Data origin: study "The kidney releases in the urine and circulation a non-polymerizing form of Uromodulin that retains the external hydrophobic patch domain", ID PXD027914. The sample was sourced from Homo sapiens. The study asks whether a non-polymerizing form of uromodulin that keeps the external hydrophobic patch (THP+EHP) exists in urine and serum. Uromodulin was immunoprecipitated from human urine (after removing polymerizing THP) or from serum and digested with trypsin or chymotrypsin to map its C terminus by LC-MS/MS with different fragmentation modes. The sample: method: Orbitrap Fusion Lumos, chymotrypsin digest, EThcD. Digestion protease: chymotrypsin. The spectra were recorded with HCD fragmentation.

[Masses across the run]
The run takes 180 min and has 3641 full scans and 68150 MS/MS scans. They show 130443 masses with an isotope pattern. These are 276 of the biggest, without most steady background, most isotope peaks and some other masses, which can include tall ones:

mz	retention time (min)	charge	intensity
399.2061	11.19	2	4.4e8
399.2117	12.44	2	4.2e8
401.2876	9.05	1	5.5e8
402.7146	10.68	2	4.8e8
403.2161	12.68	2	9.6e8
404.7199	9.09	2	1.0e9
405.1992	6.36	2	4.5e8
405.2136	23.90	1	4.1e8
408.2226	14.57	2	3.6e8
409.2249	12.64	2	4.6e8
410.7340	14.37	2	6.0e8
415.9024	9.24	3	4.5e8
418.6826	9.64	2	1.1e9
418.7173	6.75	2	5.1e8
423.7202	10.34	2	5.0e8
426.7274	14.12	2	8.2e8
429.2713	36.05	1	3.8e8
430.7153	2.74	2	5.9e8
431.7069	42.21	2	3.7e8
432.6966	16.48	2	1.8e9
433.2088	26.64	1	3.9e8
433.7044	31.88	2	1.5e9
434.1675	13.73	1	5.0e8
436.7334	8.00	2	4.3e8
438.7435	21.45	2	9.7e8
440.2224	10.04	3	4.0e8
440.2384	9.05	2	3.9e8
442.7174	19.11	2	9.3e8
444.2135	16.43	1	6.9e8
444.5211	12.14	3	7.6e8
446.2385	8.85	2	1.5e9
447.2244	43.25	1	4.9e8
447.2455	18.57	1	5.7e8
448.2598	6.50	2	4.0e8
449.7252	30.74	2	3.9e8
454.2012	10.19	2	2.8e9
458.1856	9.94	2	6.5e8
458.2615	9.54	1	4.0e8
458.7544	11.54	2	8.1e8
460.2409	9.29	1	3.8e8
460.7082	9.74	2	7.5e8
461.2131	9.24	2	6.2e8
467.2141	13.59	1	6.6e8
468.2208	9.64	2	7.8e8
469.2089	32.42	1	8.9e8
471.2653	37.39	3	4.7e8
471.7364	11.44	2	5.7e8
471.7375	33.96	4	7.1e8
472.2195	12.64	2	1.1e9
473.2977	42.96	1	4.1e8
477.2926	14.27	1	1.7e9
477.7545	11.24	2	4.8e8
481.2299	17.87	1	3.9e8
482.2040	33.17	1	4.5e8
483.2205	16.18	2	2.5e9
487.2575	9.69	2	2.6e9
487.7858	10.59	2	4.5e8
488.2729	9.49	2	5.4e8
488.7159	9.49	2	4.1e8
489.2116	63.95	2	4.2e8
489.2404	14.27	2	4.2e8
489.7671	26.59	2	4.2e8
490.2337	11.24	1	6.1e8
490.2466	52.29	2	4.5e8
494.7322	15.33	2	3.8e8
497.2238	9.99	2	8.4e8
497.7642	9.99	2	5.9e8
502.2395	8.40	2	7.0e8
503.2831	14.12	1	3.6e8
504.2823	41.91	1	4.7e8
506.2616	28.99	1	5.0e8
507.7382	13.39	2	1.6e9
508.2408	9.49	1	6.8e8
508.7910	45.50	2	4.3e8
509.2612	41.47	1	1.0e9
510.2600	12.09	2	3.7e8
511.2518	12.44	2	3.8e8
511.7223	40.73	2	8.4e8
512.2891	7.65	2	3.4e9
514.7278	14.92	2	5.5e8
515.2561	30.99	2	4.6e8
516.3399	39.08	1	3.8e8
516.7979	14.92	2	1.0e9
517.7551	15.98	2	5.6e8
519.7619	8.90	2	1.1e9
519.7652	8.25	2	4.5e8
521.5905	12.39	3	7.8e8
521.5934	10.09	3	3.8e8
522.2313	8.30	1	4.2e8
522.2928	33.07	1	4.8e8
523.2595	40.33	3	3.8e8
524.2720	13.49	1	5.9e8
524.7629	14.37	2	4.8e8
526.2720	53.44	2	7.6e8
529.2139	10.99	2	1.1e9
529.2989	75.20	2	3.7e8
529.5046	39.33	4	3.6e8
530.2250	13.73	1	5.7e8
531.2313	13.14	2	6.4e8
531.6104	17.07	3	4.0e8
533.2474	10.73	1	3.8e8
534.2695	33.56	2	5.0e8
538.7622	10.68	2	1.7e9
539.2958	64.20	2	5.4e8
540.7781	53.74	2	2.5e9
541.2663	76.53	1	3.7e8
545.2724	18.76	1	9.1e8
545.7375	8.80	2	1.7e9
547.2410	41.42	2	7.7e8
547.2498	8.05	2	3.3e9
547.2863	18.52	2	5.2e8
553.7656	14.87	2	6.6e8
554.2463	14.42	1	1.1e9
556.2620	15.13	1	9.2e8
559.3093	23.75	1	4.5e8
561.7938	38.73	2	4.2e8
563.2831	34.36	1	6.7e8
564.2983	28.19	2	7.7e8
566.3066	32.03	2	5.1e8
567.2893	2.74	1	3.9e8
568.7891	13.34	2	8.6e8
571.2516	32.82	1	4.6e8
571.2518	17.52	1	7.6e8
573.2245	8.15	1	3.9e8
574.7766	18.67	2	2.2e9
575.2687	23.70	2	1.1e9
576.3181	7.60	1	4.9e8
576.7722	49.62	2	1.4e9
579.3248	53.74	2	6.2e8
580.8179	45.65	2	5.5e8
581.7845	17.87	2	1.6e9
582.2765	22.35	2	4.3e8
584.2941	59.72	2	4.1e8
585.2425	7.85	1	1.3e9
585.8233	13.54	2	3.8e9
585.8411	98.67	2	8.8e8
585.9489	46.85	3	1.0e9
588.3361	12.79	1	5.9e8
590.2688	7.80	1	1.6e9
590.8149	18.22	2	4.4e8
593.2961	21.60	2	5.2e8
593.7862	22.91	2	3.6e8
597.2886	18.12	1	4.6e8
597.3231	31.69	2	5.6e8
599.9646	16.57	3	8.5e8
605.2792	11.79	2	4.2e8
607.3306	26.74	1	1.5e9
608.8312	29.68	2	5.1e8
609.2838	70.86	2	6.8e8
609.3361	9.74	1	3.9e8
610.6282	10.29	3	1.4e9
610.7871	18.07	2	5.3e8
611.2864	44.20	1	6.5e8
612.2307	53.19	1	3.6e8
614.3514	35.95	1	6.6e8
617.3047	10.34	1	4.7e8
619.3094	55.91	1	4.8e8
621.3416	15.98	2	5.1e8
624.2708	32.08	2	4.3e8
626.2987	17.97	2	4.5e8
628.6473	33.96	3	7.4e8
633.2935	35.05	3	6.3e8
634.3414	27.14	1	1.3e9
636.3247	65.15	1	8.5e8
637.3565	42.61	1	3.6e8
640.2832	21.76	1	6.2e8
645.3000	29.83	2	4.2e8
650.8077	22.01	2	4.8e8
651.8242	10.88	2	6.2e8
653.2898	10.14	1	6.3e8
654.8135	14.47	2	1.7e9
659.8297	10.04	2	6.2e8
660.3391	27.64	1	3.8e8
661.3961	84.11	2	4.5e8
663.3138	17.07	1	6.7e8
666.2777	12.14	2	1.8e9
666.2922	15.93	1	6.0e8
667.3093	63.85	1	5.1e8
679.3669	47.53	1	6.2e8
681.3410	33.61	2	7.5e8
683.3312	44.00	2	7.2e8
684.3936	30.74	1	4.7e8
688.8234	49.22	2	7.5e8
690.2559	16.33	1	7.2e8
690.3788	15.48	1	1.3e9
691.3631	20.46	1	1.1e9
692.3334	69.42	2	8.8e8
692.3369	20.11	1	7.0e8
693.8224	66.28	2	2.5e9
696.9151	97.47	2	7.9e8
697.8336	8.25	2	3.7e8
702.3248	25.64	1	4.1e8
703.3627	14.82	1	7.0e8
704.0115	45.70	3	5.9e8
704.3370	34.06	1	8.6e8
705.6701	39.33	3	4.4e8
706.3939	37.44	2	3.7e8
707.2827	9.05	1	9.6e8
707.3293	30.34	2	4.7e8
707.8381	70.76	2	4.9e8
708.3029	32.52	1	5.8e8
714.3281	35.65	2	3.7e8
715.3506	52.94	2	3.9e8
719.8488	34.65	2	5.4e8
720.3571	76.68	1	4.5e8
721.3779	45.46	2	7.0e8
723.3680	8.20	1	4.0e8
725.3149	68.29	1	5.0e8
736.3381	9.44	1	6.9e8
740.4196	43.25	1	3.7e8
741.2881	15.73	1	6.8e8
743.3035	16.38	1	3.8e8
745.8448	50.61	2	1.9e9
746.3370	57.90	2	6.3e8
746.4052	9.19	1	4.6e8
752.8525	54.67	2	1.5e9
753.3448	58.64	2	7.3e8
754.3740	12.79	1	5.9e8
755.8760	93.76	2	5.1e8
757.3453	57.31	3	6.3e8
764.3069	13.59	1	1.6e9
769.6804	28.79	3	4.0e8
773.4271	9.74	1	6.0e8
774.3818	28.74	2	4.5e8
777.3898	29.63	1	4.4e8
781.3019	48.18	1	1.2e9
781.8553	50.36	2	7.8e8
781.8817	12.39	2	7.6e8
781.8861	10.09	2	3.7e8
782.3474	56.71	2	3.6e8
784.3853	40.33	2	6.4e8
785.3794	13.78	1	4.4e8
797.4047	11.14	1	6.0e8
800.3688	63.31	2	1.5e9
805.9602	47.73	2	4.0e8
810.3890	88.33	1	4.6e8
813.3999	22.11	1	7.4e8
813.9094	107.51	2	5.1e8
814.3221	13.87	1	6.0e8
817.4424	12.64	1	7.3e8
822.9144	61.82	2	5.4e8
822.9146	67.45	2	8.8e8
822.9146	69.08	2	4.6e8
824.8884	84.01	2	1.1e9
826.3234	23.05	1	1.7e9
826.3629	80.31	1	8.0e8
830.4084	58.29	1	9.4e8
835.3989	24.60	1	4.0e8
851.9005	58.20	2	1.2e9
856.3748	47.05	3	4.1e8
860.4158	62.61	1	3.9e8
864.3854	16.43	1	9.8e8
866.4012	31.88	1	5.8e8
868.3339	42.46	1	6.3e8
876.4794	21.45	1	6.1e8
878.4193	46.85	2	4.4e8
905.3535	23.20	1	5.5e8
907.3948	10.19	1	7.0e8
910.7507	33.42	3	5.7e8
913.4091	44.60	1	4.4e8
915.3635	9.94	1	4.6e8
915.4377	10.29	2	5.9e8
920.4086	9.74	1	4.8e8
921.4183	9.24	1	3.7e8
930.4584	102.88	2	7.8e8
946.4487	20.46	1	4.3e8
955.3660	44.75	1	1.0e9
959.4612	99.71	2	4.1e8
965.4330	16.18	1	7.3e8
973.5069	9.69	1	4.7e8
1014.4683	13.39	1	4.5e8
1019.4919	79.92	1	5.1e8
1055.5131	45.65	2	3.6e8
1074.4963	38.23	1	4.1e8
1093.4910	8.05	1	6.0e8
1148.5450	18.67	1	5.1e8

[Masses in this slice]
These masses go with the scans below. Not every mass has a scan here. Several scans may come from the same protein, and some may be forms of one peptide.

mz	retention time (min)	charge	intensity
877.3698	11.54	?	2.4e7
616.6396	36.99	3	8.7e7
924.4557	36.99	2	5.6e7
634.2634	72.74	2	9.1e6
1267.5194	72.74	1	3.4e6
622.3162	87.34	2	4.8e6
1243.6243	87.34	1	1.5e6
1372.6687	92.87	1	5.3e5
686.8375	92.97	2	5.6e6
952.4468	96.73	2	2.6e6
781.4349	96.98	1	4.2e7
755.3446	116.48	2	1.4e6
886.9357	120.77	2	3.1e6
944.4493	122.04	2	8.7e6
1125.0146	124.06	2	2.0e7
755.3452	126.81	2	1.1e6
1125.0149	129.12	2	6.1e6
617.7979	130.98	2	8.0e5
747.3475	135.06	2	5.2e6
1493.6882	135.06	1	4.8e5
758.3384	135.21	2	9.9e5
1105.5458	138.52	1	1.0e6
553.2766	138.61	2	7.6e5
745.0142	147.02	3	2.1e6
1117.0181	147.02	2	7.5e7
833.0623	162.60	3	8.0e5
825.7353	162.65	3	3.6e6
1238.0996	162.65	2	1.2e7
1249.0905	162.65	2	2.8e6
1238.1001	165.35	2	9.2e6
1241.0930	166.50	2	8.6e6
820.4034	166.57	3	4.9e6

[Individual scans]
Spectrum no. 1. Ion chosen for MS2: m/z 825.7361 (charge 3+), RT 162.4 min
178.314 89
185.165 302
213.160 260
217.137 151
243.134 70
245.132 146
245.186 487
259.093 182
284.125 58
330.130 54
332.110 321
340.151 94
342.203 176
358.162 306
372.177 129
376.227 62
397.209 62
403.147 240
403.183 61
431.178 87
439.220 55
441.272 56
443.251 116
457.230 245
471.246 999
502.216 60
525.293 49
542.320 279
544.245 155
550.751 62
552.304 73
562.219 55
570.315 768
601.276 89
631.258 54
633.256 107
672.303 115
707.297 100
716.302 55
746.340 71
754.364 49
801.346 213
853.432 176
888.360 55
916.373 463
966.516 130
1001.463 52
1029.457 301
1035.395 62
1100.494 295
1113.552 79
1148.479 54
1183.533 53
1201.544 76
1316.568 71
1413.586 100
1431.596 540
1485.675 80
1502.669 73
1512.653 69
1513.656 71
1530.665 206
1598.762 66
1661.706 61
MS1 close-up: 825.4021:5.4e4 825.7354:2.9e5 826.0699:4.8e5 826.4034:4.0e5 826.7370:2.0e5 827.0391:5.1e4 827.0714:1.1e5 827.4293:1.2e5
Putative IDs: {"VIEEVPGELM[+15.9949]QEDLATDDVMLL": "confident"}
Protein: Gelsolin (GSN, P06396)
Ion assignments:
185.165 → a2
213.160 → b2
245.186 → y2
284.125 → internal PGE
330.130 → internal DDV
332.110 → internal TDD
340.151 → internal EEV-H2O
342.203 → b3
358.162 → internal EEV
372.177 → internal IEE
376.227 → y3
397.209 → internal PGEL
403.147 → internal ATDD
431.178 → internal TDDV
443.251 → a4
471.246 → b4
542.320 → a5
544.245 → internal PGELM[+15.9949]
552.304 → b5-H2O
570.315 → b5
672.303 → internal PGELM[+15.9949]Q
853.432 → b8
966.516 → b9
1113.552 → b10
1485.675 → b13
1598.762 → b14

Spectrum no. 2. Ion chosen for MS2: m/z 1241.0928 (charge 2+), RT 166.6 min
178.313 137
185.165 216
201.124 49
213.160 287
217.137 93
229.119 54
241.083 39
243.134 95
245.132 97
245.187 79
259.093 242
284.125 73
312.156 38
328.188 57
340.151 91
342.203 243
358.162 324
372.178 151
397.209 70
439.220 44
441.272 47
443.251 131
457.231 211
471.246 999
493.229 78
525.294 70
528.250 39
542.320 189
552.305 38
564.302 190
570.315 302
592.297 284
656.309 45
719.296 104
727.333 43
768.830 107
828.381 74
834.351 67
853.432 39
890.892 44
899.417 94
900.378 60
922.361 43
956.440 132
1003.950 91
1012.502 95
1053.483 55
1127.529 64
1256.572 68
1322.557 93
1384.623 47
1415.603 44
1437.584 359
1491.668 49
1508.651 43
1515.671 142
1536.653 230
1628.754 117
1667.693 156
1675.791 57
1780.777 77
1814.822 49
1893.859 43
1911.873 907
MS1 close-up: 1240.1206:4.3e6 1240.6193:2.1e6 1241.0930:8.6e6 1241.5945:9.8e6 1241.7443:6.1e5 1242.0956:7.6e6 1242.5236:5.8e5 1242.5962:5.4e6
Relative to scan 1, this peptide measures about 5.98 Da heavier. Shared peaks include that scan's b2, b3, b4, b5, b8 and y2.
Putative IDs: {"VIEEVPGELMQEDLATDDVMLL, carrying a sodium ion in place of a proton (+21.982 Da) at an undetermined site": "probable"}
Protein: Gelsolin (GSN, P06396)
Ion assignments:
185.165 → a2
201.124 → internal EV-CO
213.160 → b2
217.137 → internal LM-CO
229.119 → internal EV
241.083 → internal EE-H2O
243.134 → internal IE
245.132 → internal LM
245.187 → y2
259.093 → internal EE
284.125 → internal PGE
340.151 → internal EEV-H2O
342.203 → b3
358.162 → internal EEV
372.178 → internal IEE
397.209 → internal PGEL
443.251 → a4
471.246 → b4
528.250 → internal PGELM
542.320 → a5
552.305 → b5-H2O
570.315 → b5
656.309 → internal PGELMQ
727.333 → y6
828.381 → y7
853.432 → b8
899.417 → y8
1012.502 → y9
1127.529 → y10
1256.572 → y11
1384.623 → y12
1515.671 → y13
1628.754 → y14
1814.822 → y16
1893.859 → y17-H2O
1911.873 → y17

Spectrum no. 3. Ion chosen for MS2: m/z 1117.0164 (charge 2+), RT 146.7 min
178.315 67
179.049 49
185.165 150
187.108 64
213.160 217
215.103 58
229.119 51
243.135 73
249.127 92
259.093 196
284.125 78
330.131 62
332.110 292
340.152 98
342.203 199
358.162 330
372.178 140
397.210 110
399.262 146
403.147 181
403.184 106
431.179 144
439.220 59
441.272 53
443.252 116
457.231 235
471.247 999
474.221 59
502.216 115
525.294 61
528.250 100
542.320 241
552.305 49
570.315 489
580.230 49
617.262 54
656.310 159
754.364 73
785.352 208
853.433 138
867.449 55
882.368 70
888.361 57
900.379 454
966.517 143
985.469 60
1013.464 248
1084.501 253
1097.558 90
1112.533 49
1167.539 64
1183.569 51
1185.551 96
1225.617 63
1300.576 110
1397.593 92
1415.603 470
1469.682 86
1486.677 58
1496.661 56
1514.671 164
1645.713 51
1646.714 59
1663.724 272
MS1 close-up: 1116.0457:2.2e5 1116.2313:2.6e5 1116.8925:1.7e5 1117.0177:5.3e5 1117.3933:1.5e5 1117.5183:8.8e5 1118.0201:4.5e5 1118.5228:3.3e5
Compared with scan 1, this peptide measures about 242.17 Da lighter. Recurring here: scan 1's b2, b3, b4, b5, b8 and b9.
Putative IDs: {"VIEEVPGELMQEDLATDDVM": "confident"}
Protein: Gelsolin (GSN, P06396)
Ion assignments:
185.165 → a2
213.160 → b2
249.127 → y2
284.125 → internal PGE
330.131 → internal DDV
332.110 → internal TDD
340.152 → internal EEV-H2O
342.203 → b3
358.162 → internal EEV
372.178 → internal IEE
397.210 → internal PGEL
403.147 → internal ATDD
431.179 → internal TDDV
443.252 → a4
471.247 → b4
528.250 → internal PGELM
542.320 → a5
552.305 → b5-H2O
570.315 → b5
580.230 → y5
656.310 → internal PGELMQ
853.433 → b8
966.517 → b9
1097.558 → b10
1225.617 → b11
1469.682 → b13
1645.713 → y15-H2O
1646.714 → y15-H2O isotope
1663.724 → y15

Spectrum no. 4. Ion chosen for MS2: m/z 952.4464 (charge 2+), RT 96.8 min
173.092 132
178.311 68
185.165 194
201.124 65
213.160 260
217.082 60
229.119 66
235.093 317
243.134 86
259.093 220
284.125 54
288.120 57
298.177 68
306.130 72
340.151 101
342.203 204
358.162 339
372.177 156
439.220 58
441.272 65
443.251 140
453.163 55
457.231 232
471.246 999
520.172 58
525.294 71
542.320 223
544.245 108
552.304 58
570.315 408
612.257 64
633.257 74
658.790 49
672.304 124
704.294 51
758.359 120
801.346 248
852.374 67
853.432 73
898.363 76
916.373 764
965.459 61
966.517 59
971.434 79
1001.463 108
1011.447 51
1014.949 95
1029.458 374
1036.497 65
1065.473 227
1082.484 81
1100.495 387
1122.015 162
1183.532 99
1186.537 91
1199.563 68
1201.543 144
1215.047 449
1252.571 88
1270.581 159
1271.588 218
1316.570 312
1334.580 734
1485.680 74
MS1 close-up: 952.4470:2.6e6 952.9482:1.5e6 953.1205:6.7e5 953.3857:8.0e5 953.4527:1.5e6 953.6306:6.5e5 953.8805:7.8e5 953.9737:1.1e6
Compared with scan 1, the neutral mass is about 571.31 Da lighter. Recurring here: scan 1's b2, b3, b4, b5, b8, b9 and b13.
Putative IDs: {"VIEEVPGELM[+15.9949]QEDLATD": "confident"}
Protein: Gelsolin (GSN, P06396)
Ion assignments:
185.165 → a2
213.160 → b2
217.082 → y2-H2O
235.093 → y2
284.125 → internal PGE
288.120 → y3-H2O
306.130 → y3
340.151 → internal EEV-H2O
342.203 → b3
358.162 → internal EEV
372.177 → internal IEE
443.251 → a4
471.246 → b4
520.172 → internal M[+15.9949]QED
542.320 → a5
544.245 → internal PGELM[+15.9949]
552.304 → b5-H2O
570.315 → b5
672.304 → internal PGELM[+15.9949]Q
853.432 → b8
966.517 → b9
1270.581 → y12-CH4SO
1271.588 → y12-CH4SO isotope
1316.570 → y12-H2O
1334.580 → y12
1485.680 → b13

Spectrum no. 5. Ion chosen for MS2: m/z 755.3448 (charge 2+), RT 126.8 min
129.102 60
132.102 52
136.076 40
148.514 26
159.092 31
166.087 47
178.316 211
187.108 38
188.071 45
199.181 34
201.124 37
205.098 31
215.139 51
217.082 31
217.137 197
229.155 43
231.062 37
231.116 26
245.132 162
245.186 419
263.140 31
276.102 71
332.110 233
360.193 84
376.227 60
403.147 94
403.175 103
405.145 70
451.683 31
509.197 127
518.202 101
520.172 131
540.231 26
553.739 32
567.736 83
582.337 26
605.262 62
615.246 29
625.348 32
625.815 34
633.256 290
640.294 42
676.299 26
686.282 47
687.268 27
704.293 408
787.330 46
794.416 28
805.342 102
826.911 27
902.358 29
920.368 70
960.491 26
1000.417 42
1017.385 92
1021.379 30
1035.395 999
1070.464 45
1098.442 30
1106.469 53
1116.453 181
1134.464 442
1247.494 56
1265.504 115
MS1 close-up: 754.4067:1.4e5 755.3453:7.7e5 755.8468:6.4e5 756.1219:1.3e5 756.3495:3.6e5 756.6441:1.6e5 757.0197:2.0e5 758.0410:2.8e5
Compared with scan 1, this peptide measures about 965.51 Da lighter. The peaks in common include that scan's y2 and y3. Moved by the same mass: scan 1's b13 to 520.172 (b4 here), b14 to 633.256 (b5 here).
Putative IDs: {"M[+15.9949]QEDLATDDVMLL": "confident"}
Protein: Gelsolin (GSN, P06396)
Ion assignments:
132.102 → y1
217.082 → internal TD
217.137 → internal ML-CO
231.062 → internal DD
231.116 → internal VM
245.132 → internal ML
245.186 → y2
276.102 → b2
332.110 → internal TDD
376.227 → y3
403.147 → internal ATDD
405.145 → b3
520.172 → b4
605.262 → a5
615.246 → b5-H2O
633.256 → b5
640.294 → b6-CH4SO
676.299 → a6
686.282 → b6-H2O
687.268 → b6-NH3
704.293 → b6
787.330 → b7-H2O
805.342 → b7
902.358 → b8-H2O
920.368 → b8
1017.385 → b9-H2O
1035.395 → b9
1070.464 → b10-CH4SO
1106.469 → a10
1116.453 → b10-H2O
1134.464 → b10
1247.494 → b11-H2O
1265.504 → b11

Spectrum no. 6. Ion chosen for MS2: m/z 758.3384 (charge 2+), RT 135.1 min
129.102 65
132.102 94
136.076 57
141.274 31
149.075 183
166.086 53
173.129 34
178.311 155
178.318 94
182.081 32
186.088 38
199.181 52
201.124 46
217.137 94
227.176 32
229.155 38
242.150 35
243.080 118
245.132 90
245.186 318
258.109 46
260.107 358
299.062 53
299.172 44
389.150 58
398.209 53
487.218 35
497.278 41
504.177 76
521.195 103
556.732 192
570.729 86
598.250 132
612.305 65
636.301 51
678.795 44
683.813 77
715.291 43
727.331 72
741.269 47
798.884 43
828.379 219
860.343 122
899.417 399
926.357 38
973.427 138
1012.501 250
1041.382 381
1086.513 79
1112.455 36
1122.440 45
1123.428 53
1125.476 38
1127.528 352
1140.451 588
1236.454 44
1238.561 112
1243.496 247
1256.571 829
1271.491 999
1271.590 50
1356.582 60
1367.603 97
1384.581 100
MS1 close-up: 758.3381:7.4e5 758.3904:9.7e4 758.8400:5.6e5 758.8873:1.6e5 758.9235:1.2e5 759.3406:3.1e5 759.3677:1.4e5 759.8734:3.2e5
Against scan 2, the neutral mass is about 965.51 Da lighter. Shared peaks include that scan's y2, y6, y7, y8, y9, y10 and y11.
Putative IDs: {"MQEDLATDDVMLL with a sodium ion in place of a proton (+21.982 Da) (unlocalised)": "probable"}
Protein: Gelsolin (GSN, P06396)
Ion assignments:
132.102 → y1
217.137 → internal ML-CO
227.176 → y2-H2O
243.080 → b2-NH3
245.132 → internal ML
245.186 → y2
258.109 → internal QE
260.107 → b2
389.150 → b3
504.177 → b4
612.305 → y5
727.331 → y6
828.379 → y7
899.417 → y8
1012.501 → y9
1041.382 → b9
1112.455 → a10
1122.440 → b10-H2O
1123.428 → b10-NH3
1127.528 → y10
1140.451 → b10
1238.561 → y11-H2O
1243.496 → a11
1256.571 → y11
1271.491 → b11
1356.582 → a12
1367.603 → y12-NH3
1384.581 → b12

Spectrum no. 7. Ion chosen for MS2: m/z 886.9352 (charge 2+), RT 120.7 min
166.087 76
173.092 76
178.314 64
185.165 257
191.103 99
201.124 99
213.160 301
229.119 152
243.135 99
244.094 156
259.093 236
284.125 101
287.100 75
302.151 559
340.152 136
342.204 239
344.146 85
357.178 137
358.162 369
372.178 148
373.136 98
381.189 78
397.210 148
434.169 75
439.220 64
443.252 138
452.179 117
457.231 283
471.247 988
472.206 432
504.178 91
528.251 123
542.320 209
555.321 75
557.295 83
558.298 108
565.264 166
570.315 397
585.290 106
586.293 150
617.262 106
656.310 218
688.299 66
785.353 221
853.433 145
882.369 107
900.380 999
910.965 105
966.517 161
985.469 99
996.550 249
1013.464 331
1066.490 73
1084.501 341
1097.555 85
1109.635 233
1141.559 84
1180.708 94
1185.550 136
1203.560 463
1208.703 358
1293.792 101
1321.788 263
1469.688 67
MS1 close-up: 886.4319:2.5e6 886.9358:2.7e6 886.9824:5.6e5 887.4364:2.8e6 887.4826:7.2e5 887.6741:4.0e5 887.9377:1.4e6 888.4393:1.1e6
Compared with scan 3, the neutral mass is about 460.16 Da lighter. Recurring here: scan 3's b2, b3, b4, b5, b8, b9, b10 and b13. Shifted by that mass: that scan's y15 to 1203.560 (y11 here).
Putative IDs: {"VIEEVPGELMQEDLAT": "confident"}
Protein: Gelsolin (GSN, P06396)
Ion assignments:
173.092 → y2-H2O
185.165 → a2
191.103 → y2
213.160 → b2
284.125 → internal PGE
340.152 → internal EEV-H2O
342.204 → b3
358.162 → internal EEV
372.178 → internal IEE
373.136 → internal QED
397.210 → internal PGEL
443.252 → a4
471.247 → b4
504.178 → internal MQED
528.251 → internal PGELM
542.320 → a5
570.315 → b5
656.310 → internal PGELMQ
853.433 → b8
966.517 → b9
1097.555 → b10
1185.550 → y11-H2O
1203.560 → y11
1469.688 → b13

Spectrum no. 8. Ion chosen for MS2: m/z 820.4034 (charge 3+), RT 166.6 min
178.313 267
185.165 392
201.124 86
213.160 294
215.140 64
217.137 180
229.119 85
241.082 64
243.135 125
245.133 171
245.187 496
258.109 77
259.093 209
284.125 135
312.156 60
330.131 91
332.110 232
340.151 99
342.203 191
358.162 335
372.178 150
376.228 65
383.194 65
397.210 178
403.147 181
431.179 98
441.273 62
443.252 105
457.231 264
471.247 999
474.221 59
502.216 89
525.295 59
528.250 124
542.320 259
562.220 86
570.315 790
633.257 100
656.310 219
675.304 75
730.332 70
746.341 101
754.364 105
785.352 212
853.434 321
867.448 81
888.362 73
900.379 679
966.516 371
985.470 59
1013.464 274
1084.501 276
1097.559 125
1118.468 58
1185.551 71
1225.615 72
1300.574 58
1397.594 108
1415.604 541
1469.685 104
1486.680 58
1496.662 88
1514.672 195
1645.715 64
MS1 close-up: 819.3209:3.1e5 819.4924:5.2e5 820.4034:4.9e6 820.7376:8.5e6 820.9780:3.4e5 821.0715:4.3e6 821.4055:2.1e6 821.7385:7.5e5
Relative to scan 1, this peptide measures about 16.00 Da lighter. Recurring here: scan 1's b2, b3, b4, b5, b8, b9, y2 and y3. Moved by the same mass: scan 1's b10 to 1097.559, b13 to 1469.685.
Putative IDs: {"VIEEVPGELMQEDLATDDVMLL": "confident"}
Protein: Gelsolin (GSN, P06396)
Ion assignments:
185.165 → a2
213.160 → b2
245.187 → y2
284.125 → internal PGE
330.131 → internal DDV
332.110 → internal TDD
340.151 → internal EEV-H2O
342.203 → b3
358.162 → internal EEV
372.178 → internal IEE
376.228 → y3
383.194 → internal EVPG
397.210 → internal PGEL
403.147 → internal ATDD
431.179 → internal TDDV
443.252 → a4
471.247 → b4
528.250 → internal PGELM
542.320 → a5
570.315 → b5
656.310 → internal PGELMQ
853.434 → b8
966.516 → b9
1097.559 → b10
1225.615 → b11
1469.685 → b13

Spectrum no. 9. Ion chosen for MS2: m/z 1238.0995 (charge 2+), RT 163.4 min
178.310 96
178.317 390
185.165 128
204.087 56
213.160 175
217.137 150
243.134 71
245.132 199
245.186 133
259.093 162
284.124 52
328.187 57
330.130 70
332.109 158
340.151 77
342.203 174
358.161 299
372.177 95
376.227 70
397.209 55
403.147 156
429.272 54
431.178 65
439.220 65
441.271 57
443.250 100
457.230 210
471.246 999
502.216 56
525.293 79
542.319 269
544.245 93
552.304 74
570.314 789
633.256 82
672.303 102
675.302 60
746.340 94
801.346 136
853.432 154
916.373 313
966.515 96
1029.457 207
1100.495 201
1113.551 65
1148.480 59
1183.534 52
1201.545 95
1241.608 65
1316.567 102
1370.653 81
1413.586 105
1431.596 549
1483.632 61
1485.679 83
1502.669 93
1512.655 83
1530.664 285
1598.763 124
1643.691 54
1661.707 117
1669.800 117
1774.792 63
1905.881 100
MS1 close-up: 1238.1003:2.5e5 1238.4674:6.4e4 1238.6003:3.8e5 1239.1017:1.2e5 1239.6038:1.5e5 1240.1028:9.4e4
The same neutral mass as scan 1, at another charge. Recurring here: scan 1's b5, b8, b9, b10, b13, b14, y2 and y3.
Putative IDs: {"VIEEVPGELM[+15.9949]QEDLATDDVMLL": "confident"}
Protein: Gelsolin (GSN, P06396)
Ion assignments:
185.165 → a2
213.160 → b2
245.186 → y2
284.124 → internal PGE
330.130 → internal DDV
332.109 → internal TDD
340.151 → internal EEV-H2O
342.203 → b3
358.161 → internal EEV
372.177 → internal IEE
376.227 → y3
397.209 → internal PGEL
403.147 → internal ATDD
431.178 → internal TDDV
443.250 → a4
471.246 → b4
542.319 → a5
544.245 → internal PGELM[+15.9949]
552.304 → b5-H2O
570.314 → b5
672.303 → internal PGELM[+15.9949]Q
853.432 → b8
966.515 → b9
1113.551 → b10
1241.608 → b11
1370.653 → b12
1485.679 → b13
1598.763 → b14
1669.800 → b15
1905.881 → y17

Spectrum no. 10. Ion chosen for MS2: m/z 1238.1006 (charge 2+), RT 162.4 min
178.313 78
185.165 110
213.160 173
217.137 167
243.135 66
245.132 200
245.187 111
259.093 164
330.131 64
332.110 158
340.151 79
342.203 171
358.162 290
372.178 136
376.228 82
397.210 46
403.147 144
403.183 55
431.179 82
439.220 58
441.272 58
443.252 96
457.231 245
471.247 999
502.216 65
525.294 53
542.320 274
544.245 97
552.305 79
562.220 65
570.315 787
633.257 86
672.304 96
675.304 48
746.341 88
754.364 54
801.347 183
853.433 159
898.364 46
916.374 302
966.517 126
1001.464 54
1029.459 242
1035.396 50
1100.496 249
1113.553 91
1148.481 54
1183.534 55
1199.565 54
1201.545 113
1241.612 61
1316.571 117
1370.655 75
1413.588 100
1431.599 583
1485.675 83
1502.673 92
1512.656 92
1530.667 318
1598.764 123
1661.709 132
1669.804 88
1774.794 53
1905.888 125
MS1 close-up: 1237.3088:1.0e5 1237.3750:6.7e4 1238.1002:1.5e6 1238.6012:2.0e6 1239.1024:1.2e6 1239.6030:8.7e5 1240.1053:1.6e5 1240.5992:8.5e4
Same neutral mass as scan 1, at another charge and at about the same time. Shared peaks include scan 1's b5, b8, b9, b10, b13, b14, y2 and y3.
Putative IDs: {"VIEEVPGELM[+15.9949]QEDLATDDVMLL": "confident"}
Protein: Gelsolin (GSN, P06396)
Ion assignments:
185.165 → a2
213.160 → b2
245.187 → y2
330.131 → internal DDV
332.110 → internal TDD
340.151 → internal EEV-H2O
342.203 → b3
358.162 → internal EEV
372.178 → internal IEE
376.228 → y3
397.210 → internal PGEL
403.147 → internal ATDD
431.179 → internal TDDV
443.252 → a4
471.247 → b4
542.320 → a5
544.245 → internal PGELM[+15.9949]
552.305 → b5-H2O
570.315 → b5
672.304 → internal PGELM[+15.9949]Q
853.433 → b8
966.517 → b9
1113.553 → b10
1241.612 → b11
1370.655 → b12
1485.675 → b13
1598.764 → b14
1669.804 → b15
1905.888 → y17

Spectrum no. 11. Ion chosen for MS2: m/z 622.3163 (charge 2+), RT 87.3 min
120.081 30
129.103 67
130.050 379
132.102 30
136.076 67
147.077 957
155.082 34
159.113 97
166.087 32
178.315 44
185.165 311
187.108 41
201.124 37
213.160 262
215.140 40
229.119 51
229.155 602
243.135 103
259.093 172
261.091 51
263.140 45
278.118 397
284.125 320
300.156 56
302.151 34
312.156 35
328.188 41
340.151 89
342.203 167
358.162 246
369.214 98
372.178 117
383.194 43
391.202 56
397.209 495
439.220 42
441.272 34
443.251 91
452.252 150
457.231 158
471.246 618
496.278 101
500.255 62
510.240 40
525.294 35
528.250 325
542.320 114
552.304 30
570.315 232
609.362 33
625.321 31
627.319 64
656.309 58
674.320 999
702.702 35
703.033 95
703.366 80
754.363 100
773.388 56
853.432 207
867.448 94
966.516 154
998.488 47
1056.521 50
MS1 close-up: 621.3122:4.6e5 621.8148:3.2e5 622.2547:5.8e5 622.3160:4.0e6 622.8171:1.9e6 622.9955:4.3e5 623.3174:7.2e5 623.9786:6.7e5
Against scan 7, the neutral mass is about 529.24 Da lighter. Shared peaks include that scan's b2, b3, b4, b5, b8 and b9. Moved by the same mass: scan 7's y11 to 674.320 (y6 here).
Putative IDs: {"VIEEVPGELMQ": "confident"}
Protein: Gelsolin (GSN, P06396)
Ion assignments:
130.050 → y1-NH3
147.077 → y1
155.082 → internal PG
185.165 → a2
201.124 → internal EV-CO
213.160 → b2
215.140 → internal IE-CO
229.119 → internal EV
243.135 → internal IE
259.093 → internal EE
261.091 → y2-NH3
278.118 → y2
284.125 → internal PGE
300.156 → internal GEL
340.151 → internal EEV-H2O
342.203 → b3
358.162 → internal EEV
372.178 → internal IEE
383.194 → internal EVPG
391.202 → y3
397.209 → internal PGEL
443.251 → a4
471.246 → b4
528.250 → internal PGELM
542.320 → a5
552.304 → b5-H2O
570.315 → b5
656.309 → y6-H2O
674.320 → y6
773.388 → y7
853.432 → b8
966.516 → b9

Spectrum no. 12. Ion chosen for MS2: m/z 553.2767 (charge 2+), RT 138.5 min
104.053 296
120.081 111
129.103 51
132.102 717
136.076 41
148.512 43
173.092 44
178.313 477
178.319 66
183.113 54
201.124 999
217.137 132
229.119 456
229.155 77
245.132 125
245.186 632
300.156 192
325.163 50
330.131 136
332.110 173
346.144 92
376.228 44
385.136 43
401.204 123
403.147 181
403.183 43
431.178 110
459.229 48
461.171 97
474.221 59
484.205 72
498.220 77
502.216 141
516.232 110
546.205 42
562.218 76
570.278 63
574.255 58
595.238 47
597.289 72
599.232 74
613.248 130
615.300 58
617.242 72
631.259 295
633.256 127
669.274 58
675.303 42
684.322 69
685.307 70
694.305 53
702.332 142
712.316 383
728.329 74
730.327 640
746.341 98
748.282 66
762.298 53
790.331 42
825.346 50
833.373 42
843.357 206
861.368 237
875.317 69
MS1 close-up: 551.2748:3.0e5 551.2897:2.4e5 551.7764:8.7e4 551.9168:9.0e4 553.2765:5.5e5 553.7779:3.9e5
Relative to scan 5, the neutral mass is about 404.14 Da lighter. Shared peaks include scan 5's y1, y2 and y3. Moved by the same mass: scan 5's b5 to 229.119 (b2 here), b6 to 300.156 (b3 here), b7 to 401.204 (b4 here), b8 to 516.232 (b5 here), b9 to 631.259 (b6 here).
Putative IDs: {"DLATDDVMLL": "confident"}
Protein: Gelsolin (GSN, P06396)
Ion assignments:
104.053 → imm M
132.102 → y1
173.092 → internal AT
201.124 → a2
217.137 → internal ML-CO
229.119 → b2
245.132 → internal ML
245.186 → y2
300.156 → b3
330.131 → internal DDV
332.110 → internal TDD
346.144 → internal DVM
376.228 → y3
401.204 → b4
403.147 → internal ATDD
431.178 → internal TDDV
459.229 → internal DVML
461.171 → internal DDVM
498.220 → b5-H2O
516.232 → b5
613.248 → b6-H2O
631.259 → b6
702.332 → a7
712.316 → b7-H2O
730.327 → b7
833.373 → a8
843.357 → b8-H2O
861.368 → b8

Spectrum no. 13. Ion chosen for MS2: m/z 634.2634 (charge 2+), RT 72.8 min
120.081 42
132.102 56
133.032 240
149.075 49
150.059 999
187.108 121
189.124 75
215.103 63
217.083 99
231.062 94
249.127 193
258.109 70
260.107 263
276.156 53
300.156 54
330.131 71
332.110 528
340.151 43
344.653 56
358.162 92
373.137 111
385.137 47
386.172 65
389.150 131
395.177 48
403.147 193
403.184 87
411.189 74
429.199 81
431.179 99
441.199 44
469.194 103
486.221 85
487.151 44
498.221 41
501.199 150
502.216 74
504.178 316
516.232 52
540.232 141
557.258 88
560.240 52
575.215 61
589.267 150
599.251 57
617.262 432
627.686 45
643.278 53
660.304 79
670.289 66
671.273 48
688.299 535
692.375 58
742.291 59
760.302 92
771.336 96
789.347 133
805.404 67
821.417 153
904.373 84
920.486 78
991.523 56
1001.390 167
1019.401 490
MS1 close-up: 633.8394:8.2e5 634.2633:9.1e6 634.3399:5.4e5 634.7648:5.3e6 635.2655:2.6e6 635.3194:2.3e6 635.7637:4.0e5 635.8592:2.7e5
Compared with scan 3, the neutral mass is about 965.51 Da lighter. Recurring here: scan 3's y2. Shifted by that mass: scan 3's b11 to 260.107 (b2 here), b13 to 504.178 (b4 here).
Putative IDs: {"MQEDLATDDVM": "confident"}
Protein: Gelsolin (GSN, P06396)
Ion assignments:
150.059 → y1
187.108 → internal DV-CO
215.103 → internal DV
217.083 → internal TD
231.062 → internal DD
249.127 → y2
258.109 → internal QE
260.107 → b2
300.156 → internal DLA
330.131 → internal DDV
332.110 → internal TDD
340.151 → internal EDL-H2O
358.162 → internal EDL
373.137 → internal QED
389.150 → b3
403.147 → internal ATDD
429.199 → internal EDLA
431.179 → internal TDDV
486.221 → internal QEDL
487.151 → b4-NH3
504.178 → b4
589.267 → a5
599.251 → b5-H2O
617.262 → b5
660.304 → a6
670.289 → b6-H2O
671.273 → b6-NH3
688.299 → b6
771.336 → b7-H2O
789.347 → b7
904.373 → b8
1001.390 → b9-H2O
1019.401 → b9

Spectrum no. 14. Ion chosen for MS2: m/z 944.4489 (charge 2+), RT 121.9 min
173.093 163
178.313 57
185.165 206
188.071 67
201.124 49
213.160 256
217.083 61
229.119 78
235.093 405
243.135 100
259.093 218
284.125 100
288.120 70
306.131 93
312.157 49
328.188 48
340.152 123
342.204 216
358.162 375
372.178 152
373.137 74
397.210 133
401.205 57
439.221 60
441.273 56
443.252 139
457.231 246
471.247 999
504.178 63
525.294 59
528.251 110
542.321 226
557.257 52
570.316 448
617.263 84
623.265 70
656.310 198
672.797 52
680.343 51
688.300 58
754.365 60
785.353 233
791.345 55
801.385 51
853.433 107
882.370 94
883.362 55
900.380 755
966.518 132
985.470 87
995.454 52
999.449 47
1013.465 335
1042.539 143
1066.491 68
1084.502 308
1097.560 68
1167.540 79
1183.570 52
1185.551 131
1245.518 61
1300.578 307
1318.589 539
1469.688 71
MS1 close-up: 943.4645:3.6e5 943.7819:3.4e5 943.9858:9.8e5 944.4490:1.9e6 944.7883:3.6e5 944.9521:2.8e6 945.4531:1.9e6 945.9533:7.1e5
Compared with scan 4, the neutral mass is about 16.00 Da lighter. Shared peaks include scan 4's b2, b3, b4, b5, b8, b9, y2 and y3. Shifted by that mass: that scan's b13 to 1469.688, y12 to 1318.589.
Putative IDs: {"VIEEVPGELMQEDLATD": "confident"}
Protein: Gelsolin (GSN, P06396)
Ion assignments:
173.093 → internal AT
185.165 → a2
201.124 → internal EV-CO
213.160 → b2
217.083 → y2-H2O
229.119 → internal EV
235.093 → y2
243.135 → internal IE
259.093 → internal EE
284.125 → internal PGE
288.120 → y3-H2O
306.131 → y3
340.152 → internal EEV-H2O
342.204 → b3
358.162 → internal EEV
372.178 → internal IEE
373.137 → internal QED
397.210 → internal PGEL
401.205 → y4-H2O
443.252 → a4
471.247 → b4
504.178 → internal MQED
528.251 → internal PGELM
542.321 → a5
570.316 → b5
656.310 → internal PGELMQ
791.345 → y7
853.433 → b8
966.518 → b9
1097.560 → b10
1300.578 → y12-H2O
1318.589 → y12
1469.688 → b13

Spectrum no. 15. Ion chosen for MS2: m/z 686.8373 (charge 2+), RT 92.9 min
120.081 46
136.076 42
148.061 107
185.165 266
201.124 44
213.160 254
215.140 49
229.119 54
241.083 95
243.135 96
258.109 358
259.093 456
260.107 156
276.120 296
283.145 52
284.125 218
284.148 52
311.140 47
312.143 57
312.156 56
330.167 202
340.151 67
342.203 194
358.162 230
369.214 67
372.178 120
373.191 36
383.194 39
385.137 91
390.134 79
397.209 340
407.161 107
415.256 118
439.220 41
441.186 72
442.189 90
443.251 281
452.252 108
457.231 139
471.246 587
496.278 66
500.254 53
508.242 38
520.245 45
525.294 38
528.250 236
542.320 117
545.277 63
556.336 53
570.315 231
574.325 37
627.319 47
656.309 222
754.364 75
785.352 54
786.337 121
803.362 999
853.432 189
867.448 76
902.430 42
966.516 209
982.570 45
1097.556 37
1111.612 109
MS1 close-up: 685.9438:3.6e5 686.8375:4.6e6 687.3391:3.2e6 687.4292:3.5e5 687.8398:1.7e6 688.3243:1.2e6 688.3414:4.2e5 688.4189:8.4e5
Against scan 11, the neutral mass is about 129.04 Da heavier. Recurring here: that scan's b2, b3, b4, b5, b8 and b9. Moved by the same mass: that scan's y1 to 276.120 (y2 here), y2 to 407.161 (y3 here), y3 to 520.245 (y4 here), y6 to 803.362 (y7 here), y7 to 902.430 (y8 here).
Putative IDs: {"VIEEVPGELMQE": "confident"}
Protein: Gelsolin (GSN, P06396)
Ion assignments:
148.061 → y1
185.165 → a2
201.124 → internal EV-CO
213.160 → b2
215.140 → internal IE-CO
229.119 → internal EV
243.135 → internal IE
258.109 → y2-H2O
259.093 → y2-NH3
260.107 → internal MQ
276.120 → y2
284.125 → internal PGE
340.151 → internal EEV-H2O
342.203 → b3
358.162 → internal EEV
372.178 → internal IEE
373.191 → internal LMQ
383.194 → internal EVPG
390.134 → y3-NH3
397.209 → internal PGEL
407.161 → y3
443.251 → a4
471.246 → b4
520.245 → y4
528.250 → internal PGELM
542.320 → a5
570.315 → b5
656.309 → internal PGELMQ
785.352 → y7-H2O
786.337 → y7-NH3
803.362 → y7
853.432 → b8
902.430 → y8
966.516 → b9
1097.556 → b10

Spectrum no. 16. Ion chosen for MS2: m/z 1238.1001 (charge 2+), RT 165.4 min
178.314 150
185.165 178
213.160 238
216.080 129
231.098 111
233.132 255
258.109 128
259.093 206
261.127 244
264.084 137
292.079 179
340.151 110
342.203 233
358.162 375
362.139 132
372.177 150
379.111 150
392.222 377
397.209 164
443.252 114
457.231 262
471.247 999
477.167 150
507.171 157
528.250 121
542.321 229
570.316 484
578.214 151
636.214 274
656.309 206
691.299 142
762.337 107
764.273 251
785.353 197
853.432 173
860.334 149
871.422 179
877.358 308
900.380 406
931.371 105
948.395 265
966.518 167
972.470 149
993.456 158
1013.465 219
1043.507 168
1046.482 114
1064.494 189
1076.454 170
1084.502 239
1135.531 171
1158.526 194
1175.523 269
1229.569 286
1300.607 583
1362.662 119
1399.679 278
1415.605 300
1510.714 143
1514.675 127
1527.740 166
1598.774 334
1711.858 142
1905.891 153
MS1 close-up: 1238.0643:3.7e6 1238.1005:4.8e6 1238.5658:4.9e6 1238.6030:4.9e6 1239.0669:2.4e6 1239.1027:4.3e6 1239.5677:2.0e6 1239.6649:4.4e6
Same neutral mass as scan 1, at another charge, but 3 min later. A modification may sit on another residue here, which would move the fragments between the two sites. Recurring here: scan 1's b2, b3, b4, b5, b8 and b9.
Putative IDs: {"VIEEVPGELMQEDLATDDVM[+15.9949]LL": "possible", "VIEEVPGELM[+15.9949]QEDLATDDVMLL": "possible"}
Protein: Gelsolin (GSN, P06396)
Ion assignments for the leading candidate:
185.165 → a2
213.160 → b2
340.151 → internal EEV-H2O
342.203 → b3
358.162 → internal EEV
362.139 → internal DVM[+15.9949]
372.177 → internal IEE
392.222 → y3
397.209 → internal PGEL
443.252 → a4
471.247 → b4
477.167 → internal DDVM[+15.9949]
528.250 → internal PGELM
542.321 → a5
570.316 → b5
656.309 → internal PGELMQ
853.432 → b8
966.518 → b9
1905.891 → y17

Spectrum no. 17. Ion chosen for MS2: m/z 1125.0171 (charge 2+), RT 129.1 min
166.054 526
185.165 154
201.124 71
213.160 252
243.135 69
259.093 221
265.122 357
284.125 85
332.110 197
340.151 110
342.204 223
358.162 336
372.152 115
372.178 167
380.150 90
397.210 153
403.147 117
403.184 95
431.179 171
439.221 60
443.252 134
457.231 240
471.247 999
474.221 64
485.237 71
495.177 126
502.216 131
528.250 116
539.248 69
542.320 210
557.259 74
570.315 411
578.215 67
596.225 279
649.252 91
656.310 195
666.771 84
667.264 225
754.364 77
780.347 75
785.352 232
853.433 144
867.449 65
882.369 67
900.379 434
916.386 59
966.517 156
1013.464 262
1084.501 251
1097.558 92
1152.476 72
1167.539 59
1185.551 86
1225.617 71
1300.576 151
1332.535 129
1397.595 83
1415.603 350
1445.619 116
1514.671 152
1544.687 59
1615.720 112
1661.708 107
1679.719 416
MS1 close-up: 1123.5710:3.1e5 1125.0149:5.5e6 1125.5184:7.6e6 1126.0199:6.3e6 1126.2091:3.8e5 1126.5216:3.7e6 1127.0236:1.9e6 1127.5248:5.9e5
Against scan 3, the neutral mass is about 16.00 Da heavier. Recurring here: scan 3's b2, b3, b4, b5, b8, b9, b10 and b11. Moved by the same mass: scan 3's y2 to 265.122, y5 to 596.225, y15 to 1679.719.
Putative IDs: {"VIEEVPGELMQEDLATDDVM[+15.9949]": "confident"}
Protein: Gelsolin (GSN, P06396)
Ion assignments:
166.054 → y1
185.165 → a2
201.124 → y2-CH4SO
213.160 → b2
243.135 → internal IE
259.093 → internal EE
265.122 → y2
284.125 → internal PGE
332.110 → internal TDD
340.151 → internal EEV-H2O
342.204 → b3
358.162 → internal EEV
372.178 → internal IEE
380.150 → y3
397.210 → internal PGEL
403.147 → internal ATDD
431.179 → y4-CH4SO
443.252 → a4
471.247 → b4
495.177 → y4
528.250 → internal PGELM
542.320 → a5
570.315 → b5
578.215 → y5-H2O
596.225 → y5
649.252 → y6-H2O
656.310 → internal PGELMQ
667.264 → y6
780.347 → y7
853.433 → b8
966.517 → b9
1097.558 → b10
1152.476 → y10
1225.617 → b11
1615.720 → y15-CH4SO
1661.708 → y15-H2O
1679.719 → y15

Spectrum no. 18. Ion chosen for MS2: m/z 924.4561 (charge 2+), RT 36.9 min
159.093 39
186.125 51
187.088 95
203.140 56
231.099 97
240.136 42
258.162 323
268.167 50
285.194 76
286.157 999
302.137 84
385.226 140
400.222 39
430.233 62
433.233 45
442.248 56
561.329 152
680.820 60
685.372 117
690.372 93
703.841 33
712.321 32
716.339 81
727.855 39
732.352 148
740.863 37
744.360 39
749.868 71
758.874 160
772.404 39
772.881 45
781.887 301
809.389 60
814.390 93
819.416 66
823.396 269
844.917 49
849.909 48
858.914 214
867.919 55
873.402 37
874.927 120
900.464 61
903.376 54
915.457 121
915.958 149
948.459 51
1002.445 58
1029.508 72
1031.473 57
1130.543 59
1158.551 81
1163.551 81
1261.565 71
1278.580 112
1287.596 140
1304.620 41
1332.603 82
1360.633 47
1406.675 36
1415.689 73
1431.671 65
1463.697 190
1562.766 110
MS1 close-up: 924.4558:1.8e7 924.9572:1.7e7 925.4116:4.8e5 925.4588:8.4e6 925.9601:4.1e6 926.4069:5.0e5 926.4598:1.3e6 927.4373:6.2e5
Putative IDs: {"VWVGKDSQEEEKTEAL": "confident"}
Protein: Gelsolin (GSN, P06396)
Ion assignments:
159.093 → imm W
186.125 → internal GK
203.140 → y2
231.099 → internal TE
258.162 → a2
285.194 → internal VGK
286.157 → b2
302.137 → internal TEA
385.226 → b3
400.222 → internal VGKD
430.233 → internal KTEA
433.233 → y4
442.248 → b4
561.329 → y5
685.372 → b6
690.372 → y6
703.841 → y12++
732.352 → y13++
749.868 → b13-H2O++
758.874 → b13++
772.404 → b7
772.881 → y14-H2O++
781.887 → y14++
814.390 → b14-H2O++
819.416 → y7
823.396 → b14++
849.909 → b15-H2O++
858.914 → b15++
874.927 → y15++
900.464 → b8
915.457 → precursor-H2O++
915.958 → precursor-H2O++ isotope
948.459 → y8
1029.508 → b9
1158.551 → b10
1163.551 → y10
1278.580 → y11
1287.596 → b11
1406.675 → y12
1415.689 → b12
1463.697 → y13
1562.766 → y14

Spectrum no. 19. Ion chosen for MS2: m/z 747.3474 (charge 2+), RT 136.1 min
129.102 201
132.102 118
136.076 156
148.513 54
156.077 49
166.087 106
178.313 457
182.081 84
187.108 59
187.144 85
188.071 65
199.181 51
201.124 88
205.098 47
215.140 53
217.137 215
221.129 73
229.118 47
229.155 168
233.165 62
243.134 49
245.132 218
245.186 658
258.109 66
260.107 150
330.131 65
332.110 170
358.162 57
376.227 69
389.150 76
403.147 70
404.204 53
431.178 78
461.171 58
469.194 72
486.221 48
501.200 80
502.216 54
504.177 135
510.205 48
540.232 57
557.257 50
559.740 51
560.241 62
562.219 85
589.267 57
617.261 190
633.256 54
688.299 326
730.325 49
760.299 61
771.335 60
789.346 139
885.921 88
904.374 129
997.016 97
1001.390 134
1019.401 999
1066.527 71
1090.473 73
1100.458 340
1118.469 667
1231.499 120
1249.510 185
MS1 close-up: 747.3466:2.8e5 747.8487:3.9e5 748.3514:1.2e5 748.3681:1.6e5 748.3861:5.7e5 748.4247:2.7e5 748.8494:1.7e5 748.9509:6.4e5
Compared with scan 5, the neutral mass is about 15.99 Da lighter. Recurring here: that scan's y1, y2 and y3. Moved by the same mass: that scan's b2 to 260.107, b3 to 389.150, b4 to 504.177, b5 to 617.261, b6 to 688.299.
Putative IDs: {"MQEDLATDDVMLL": "confident"}
Protein: Gelsolin (GSN, P06396)
Ion assignments:
132.102 → y1
201.124 → internal DL-CO
217.137 → internal ML-CO
229.118 → internal DL
245.132 → internal ML
245.186 → y2
258.109 → internal QE
260.107 → b2
330.131 → internal DDV
332.110 → internal TDD
358.162 → internal EDL
376.227 → y3
389.150 → b3
403.147 → internal ATDD
431.178 → internal TDDV
461.171 → internal DDVM
486.221 → internal QEDL
504.177 → b4
589.267 → a5
617.261 → b5
688.299 → b6
771.335 → b7-H2O
789.346 → b7
904.374 → b8
1001.390 → b9-H2O
1019.401 → b9
1090.473 → a10
1100.458 → b10-H2O
1118.469 → b10
1231.499 → b11-H2O
1249.510 → b11

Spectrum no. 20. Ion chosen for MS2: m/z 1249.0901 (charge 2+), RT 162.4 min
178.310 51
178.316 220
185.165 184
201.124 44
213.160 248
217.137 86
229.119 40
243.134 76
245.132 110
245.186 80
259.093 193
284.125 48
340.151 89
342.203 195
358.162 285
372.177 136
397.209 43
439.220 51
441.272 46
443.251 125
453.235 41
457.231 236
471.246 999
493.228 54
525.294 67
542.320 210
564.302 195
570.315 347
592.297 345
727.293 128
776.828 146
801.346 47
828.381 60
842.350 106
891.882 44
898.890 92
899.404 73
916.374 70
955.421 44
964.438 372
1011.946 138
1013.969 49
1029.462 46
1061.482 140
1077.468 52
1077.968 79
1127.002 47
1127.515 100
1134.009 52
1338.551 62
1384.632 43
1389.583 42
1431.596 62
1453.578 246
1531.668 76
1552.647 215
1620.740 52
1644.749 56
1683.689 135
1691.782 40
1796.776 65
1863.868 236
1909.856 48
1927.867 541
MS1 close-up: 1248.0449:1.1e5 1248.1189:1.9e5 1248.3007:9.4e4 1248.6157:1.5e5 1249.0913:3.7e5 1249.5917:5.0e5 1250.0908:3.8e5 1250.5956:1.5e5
Compared with scan 2, the neutral mass is about 15.99 Da heavier. Recurring here: that scan's b2, b3, b4, b5, y2, y7 and y12. Moved by the same mass: scan 2's y13 to 1531.668, y14 to 1644.749, y17 to 1927.867.
Putative IDs: {"VIEEVPGELM[+15.9949]QEDLATDDVMLL and a sodium ion in place of a proton (+21.982 Da), position not fixed by the fragments": "probable"}
Protein: Gelsolin (GSN, P06396)
Ion assignments:
185.165 → a2
213.160 → b2
245.186 → y2
284.125 → internal PGE
340.151 → internal EEV-H2O
342.203 → b3
358.162 → internal EEV
372.177 → internal IEE
397.209 → internal PGEL
443.251 → a4
453.235 → b4-H2O
471.246 → b4
542.320 → a5
570.315 → b5
828.381 → y7
1384.632 → y12
1531.668 → y13
1644.749 → y14
1863.868 → y17-CH4SO
1909.856 → y17-H2O
1927.867 → y17

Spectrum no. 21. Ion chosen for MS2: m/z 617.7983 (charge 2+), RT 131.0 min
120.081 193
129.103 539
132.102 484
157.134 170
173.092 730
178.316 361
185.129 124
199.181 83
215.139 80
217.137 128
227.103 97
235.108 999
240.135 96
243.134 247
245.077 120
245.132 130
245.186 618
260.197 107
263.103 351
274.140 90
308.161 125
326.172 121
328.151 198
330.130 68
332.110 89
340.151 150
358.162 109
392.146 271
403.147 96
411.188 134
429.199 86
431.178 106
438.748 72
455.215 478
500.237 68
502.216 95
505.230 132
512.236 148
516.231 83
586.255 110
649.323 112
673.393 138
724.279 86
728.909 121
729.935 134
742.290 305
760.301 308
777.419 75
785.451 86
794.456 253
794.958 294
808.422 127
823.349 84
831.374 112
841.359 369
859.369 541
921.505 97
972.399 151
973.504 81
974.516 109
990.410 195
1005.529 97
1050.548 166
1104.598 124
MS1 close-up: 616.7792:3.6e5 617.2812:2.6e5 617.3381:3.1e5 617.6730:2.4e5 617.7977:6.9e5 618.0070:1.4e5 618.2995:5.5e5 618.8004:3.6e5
Relative to scan 12, this peptide measures about 129.04 Da heavier. Recurring here: scan 12's y1 and y2. Shifted by that mass: that scan's b2 to 358.162 (b3 here), b3 to 429.199 (b4 here), b6 to 760.301 (b7 here), b7 to 859.369 (b8 here), b8 to 990.410 (b9 here).
Putative IDs: {"EDLATDDVMLL": "confident"}
Protein: Gelsolin (GSN, P06396)
Ion assignments:
132.102 → y1
245.077 → b2
245.186 → y2
330.130 → internal DDV
332.110 → internal TDD
340.151 → b3-H2O
358.162 → b3
403.147 → internal ATDD
411.188 → b4-H2O
429.199 → b4
431.178 → internal TDDV
512.236 → b5-H2O
742.290 → b7-H2O
760.301 → b7
831.374 → a8
841.359 → b8-H2O
859.369 → b8
972.399 → b9-H2O
990.410 → b9

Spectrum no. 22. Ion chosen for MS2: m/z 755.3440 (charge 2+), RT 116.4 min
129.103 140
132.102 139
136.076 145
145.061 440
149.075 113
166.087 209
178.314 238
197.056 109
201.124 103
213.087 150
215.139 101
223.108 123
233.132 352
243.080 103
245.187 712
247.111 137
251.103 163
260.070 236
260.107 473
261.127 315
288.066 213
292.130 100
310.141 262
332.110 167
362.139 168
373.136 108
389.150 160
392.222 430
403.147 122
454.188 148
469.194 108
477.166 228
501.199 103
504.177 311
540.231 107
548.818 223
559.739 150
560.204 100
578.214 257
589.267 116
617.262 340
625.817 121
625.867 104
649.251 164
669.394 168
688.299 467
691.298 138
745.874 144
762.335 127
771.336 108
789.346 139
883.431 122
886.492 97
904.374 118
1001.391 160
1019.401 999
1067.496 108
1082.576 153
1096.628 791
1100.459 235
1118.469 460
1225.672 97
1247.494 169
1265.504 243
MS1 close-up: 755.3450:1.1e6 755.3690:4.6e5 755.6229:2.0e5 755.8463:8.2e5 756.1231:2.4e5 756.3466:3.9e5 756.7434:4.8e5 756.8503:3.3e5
The same precursor as scan 5, but 10 min earlier. A modification may sit on another residue here, which would move the fragments between the two sites. The peaks in common include that scan's b11, y1 and y2.
Putative IDs: {"MQEDLATDDVM[+15.9949]LL": "confident"}
Protein: Gelsolin (GSN, P06396)
Ion assignments:
132.102 → y1
233.132 → internal M[+15.9949]L-CO
243.080 → b2-NH3
245.187 → y2
247.111 → internal VM[+15.9949]
260.107 → b2
261.127 → internal M[+15.9949]L
332.110 → internal TDD
362.139 → internal DVM[+15.9949]
373.136 → internal QED
389.150 → b3
392.222 → y3
403.147 → internal ATDD
477.166 → internal DDVM[+15.9949]
504.177 → b4
589.267 → a5
617.262 → b5
688.299 → b6
771.336 → b7-H2O
789.346 → b7
904.374 → b8
1001.391 → b9-H2O
1019.401 → b9
1100.459 → b10-H2O
1118.469 → b10
1247.494 → b11-H2O
1265.504 → b11

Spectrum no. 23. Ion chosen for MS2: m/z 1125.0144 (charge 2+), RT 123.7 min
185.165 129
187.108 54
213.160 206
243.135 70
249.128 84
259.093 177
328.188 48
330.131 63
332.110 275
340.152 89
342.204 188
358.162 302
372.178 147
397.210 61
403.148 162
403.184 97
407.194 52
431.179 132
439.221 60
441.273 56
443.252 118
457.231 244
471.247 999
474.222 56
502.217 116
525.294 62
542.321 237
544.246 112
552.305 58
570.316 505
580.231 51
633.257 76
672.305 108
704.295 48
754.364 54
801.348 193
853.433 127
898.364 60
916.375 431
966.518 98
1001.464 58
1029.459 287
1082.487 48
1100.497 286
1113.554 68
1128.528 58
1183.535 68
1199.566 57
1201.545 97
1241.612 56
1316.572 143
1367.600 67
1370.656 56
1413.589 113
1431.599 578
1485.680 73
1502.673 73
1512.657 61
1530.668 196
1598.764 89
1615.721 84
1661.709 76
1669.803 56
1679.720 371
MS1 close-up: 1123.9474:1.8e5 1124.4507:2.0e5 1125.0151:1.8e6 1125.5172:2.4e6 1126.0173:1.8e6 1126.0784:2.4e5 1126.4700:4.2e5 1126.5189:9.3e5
The same precursor as scan 17, but 5 min earlier. A modification may sit on another residue here, which would move the fragments between the two sites. The peaks in common include scan 17's b2, b3, b4, b5, b8, b9 and y15.
Putative IDs: {"VIEEVPGELM[+15.9949]QEDLATDDVM": "confident"}
Protein: Gelsolin (GSN, P06396)
Ion assignments:
185.165 → a2
213.160 → b2
249.128 → y2
330.131 → internal DDV
332.110 → internal TDD
340.152 → internal EEV-H2O
342.204 → b3
358.162 → internal EEV
372.178 → internal IEE
397.210 → internal PGEL
403.148 → internal ATDD
431.179 → internal TDDV
443.252 → a4
471.247 → b4
542.321 → a5
544.246 → internal PGELM[+15.9949]
552.305 → b5-H2O
570.316 → b5
580.231 → y5
633.257 → y6-H2O
672.305 → internal PGELM[+15.9949]Q
853.433 → b8
966.518 → b9
1113.554 → b10
1241.612 → b11
1370.656 → b12
1485.680 → b13
1598.764 → b14
1615.721 → y15-CH4SO
1661.709 → y15-H2O
1669.803 → b15
1679.720 → y15

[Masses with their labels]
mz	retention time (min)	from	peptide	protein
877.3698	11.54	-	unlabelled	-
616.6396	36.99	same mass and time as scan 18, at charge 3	VWVGKDSQEEEKTEAL	GSN
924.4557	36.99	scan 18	VWVGKDSQEEEKTEAL	GSN
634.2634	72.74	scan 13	MQEDLATDDVM	GSN
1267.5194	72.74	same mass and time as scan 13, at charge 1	MQEDLATDDVM	GSN
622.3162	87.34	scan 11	VIEEVPGELMQ	GSN
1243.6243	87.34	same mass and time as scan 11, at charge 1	VIEEVPGELMQ	GSN
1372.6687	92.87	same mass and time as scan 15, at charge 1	VIEEVPGELMQE	GSN
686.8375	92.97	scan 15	VIEEVPGELMQE	GSN
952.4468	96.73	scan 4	VIEEVPGELM[+15.9949]QEDLATD	GSN
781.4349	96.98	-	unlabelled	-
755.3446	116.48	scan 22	MQEDLATDDVM[+15.9949]LL	GSN
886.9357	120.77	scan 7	VIEEVPGELMQEDLAT	GSN
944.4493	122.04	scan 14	VIEEVPGELMQEDLATD	GSN
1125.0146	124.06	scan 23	VIEEVPGELM[+15.9949]QEDLATDDVM	GSN
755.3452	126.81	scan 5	M[+15.9949]QEDLATDDVMLL	GSN
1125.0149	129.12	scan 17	VIEEVPGELMQEDLATDDVM[+15.9949]	GSN
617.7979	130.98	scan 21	EDLATDDVMLL	GSN
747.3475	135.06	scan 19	MQEDLATDDVMLL	GSN
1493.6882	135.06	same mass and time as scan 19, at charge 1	MQEDLATDDVMLL	GSN
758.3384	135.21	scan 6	MQEDLATDDVMLL with a sodium ion in place of a proton (+21.982 Da); the site is not settled	GSN
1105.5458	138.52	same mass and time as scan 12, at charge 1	DLATDDVMLL	GSN
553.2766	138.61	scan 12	DLATDDVMLL	GSN
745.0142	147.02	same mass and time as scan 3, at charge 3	VIEEVPGELMQEDLATDDVM	GSN
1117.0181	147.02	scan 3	VIEEVPGELMQEDLATDDVM	GSN
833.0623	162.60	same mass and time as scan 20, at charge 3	VIEEVPGELM[+15.9949]QEDLATDDVMLL with a sodium ion in place of a proton (+21.982 Da) (unlocalised)	GSN
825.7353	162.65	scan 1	VIEEVPGELM[+15.9949]QEDLATDDVMLL	GSN
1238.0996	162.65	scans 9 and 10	VIEEVPGELM[+15.9949]QEDLATDDVMLL	GSN
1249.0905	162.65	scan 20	VIEEVPGELM[+15.9949]QEDLATDDVMLL with a sodium ion in place of a proton (+21.982 Da) (unlocalised)	GSN
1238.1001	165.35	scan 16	VIEEVPGELMQEDLATDDVM[+15.9949]LL (site uncertain)	GSN
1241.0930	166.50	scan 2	VIEEVPGELMQEDLATDDVMLL, carrying a sodium ion in place of a proton (+21.982 Da) at an undetermined site	GSN
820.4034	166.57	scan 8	VIEEVPGELMQEDLATDDVMLL	GSN

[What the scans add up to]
- Scans 1, 2, 3, 4, 5, 6, 7, 8, 9, 10, 11, 12, 13, 14, 15, 16, 17, 18, 19, 20, 21, 22 and 23: 11 peptides of Gelsolin (GSN, P06396). These scans cover residues 680-701 and 709-724 of its 782 residues.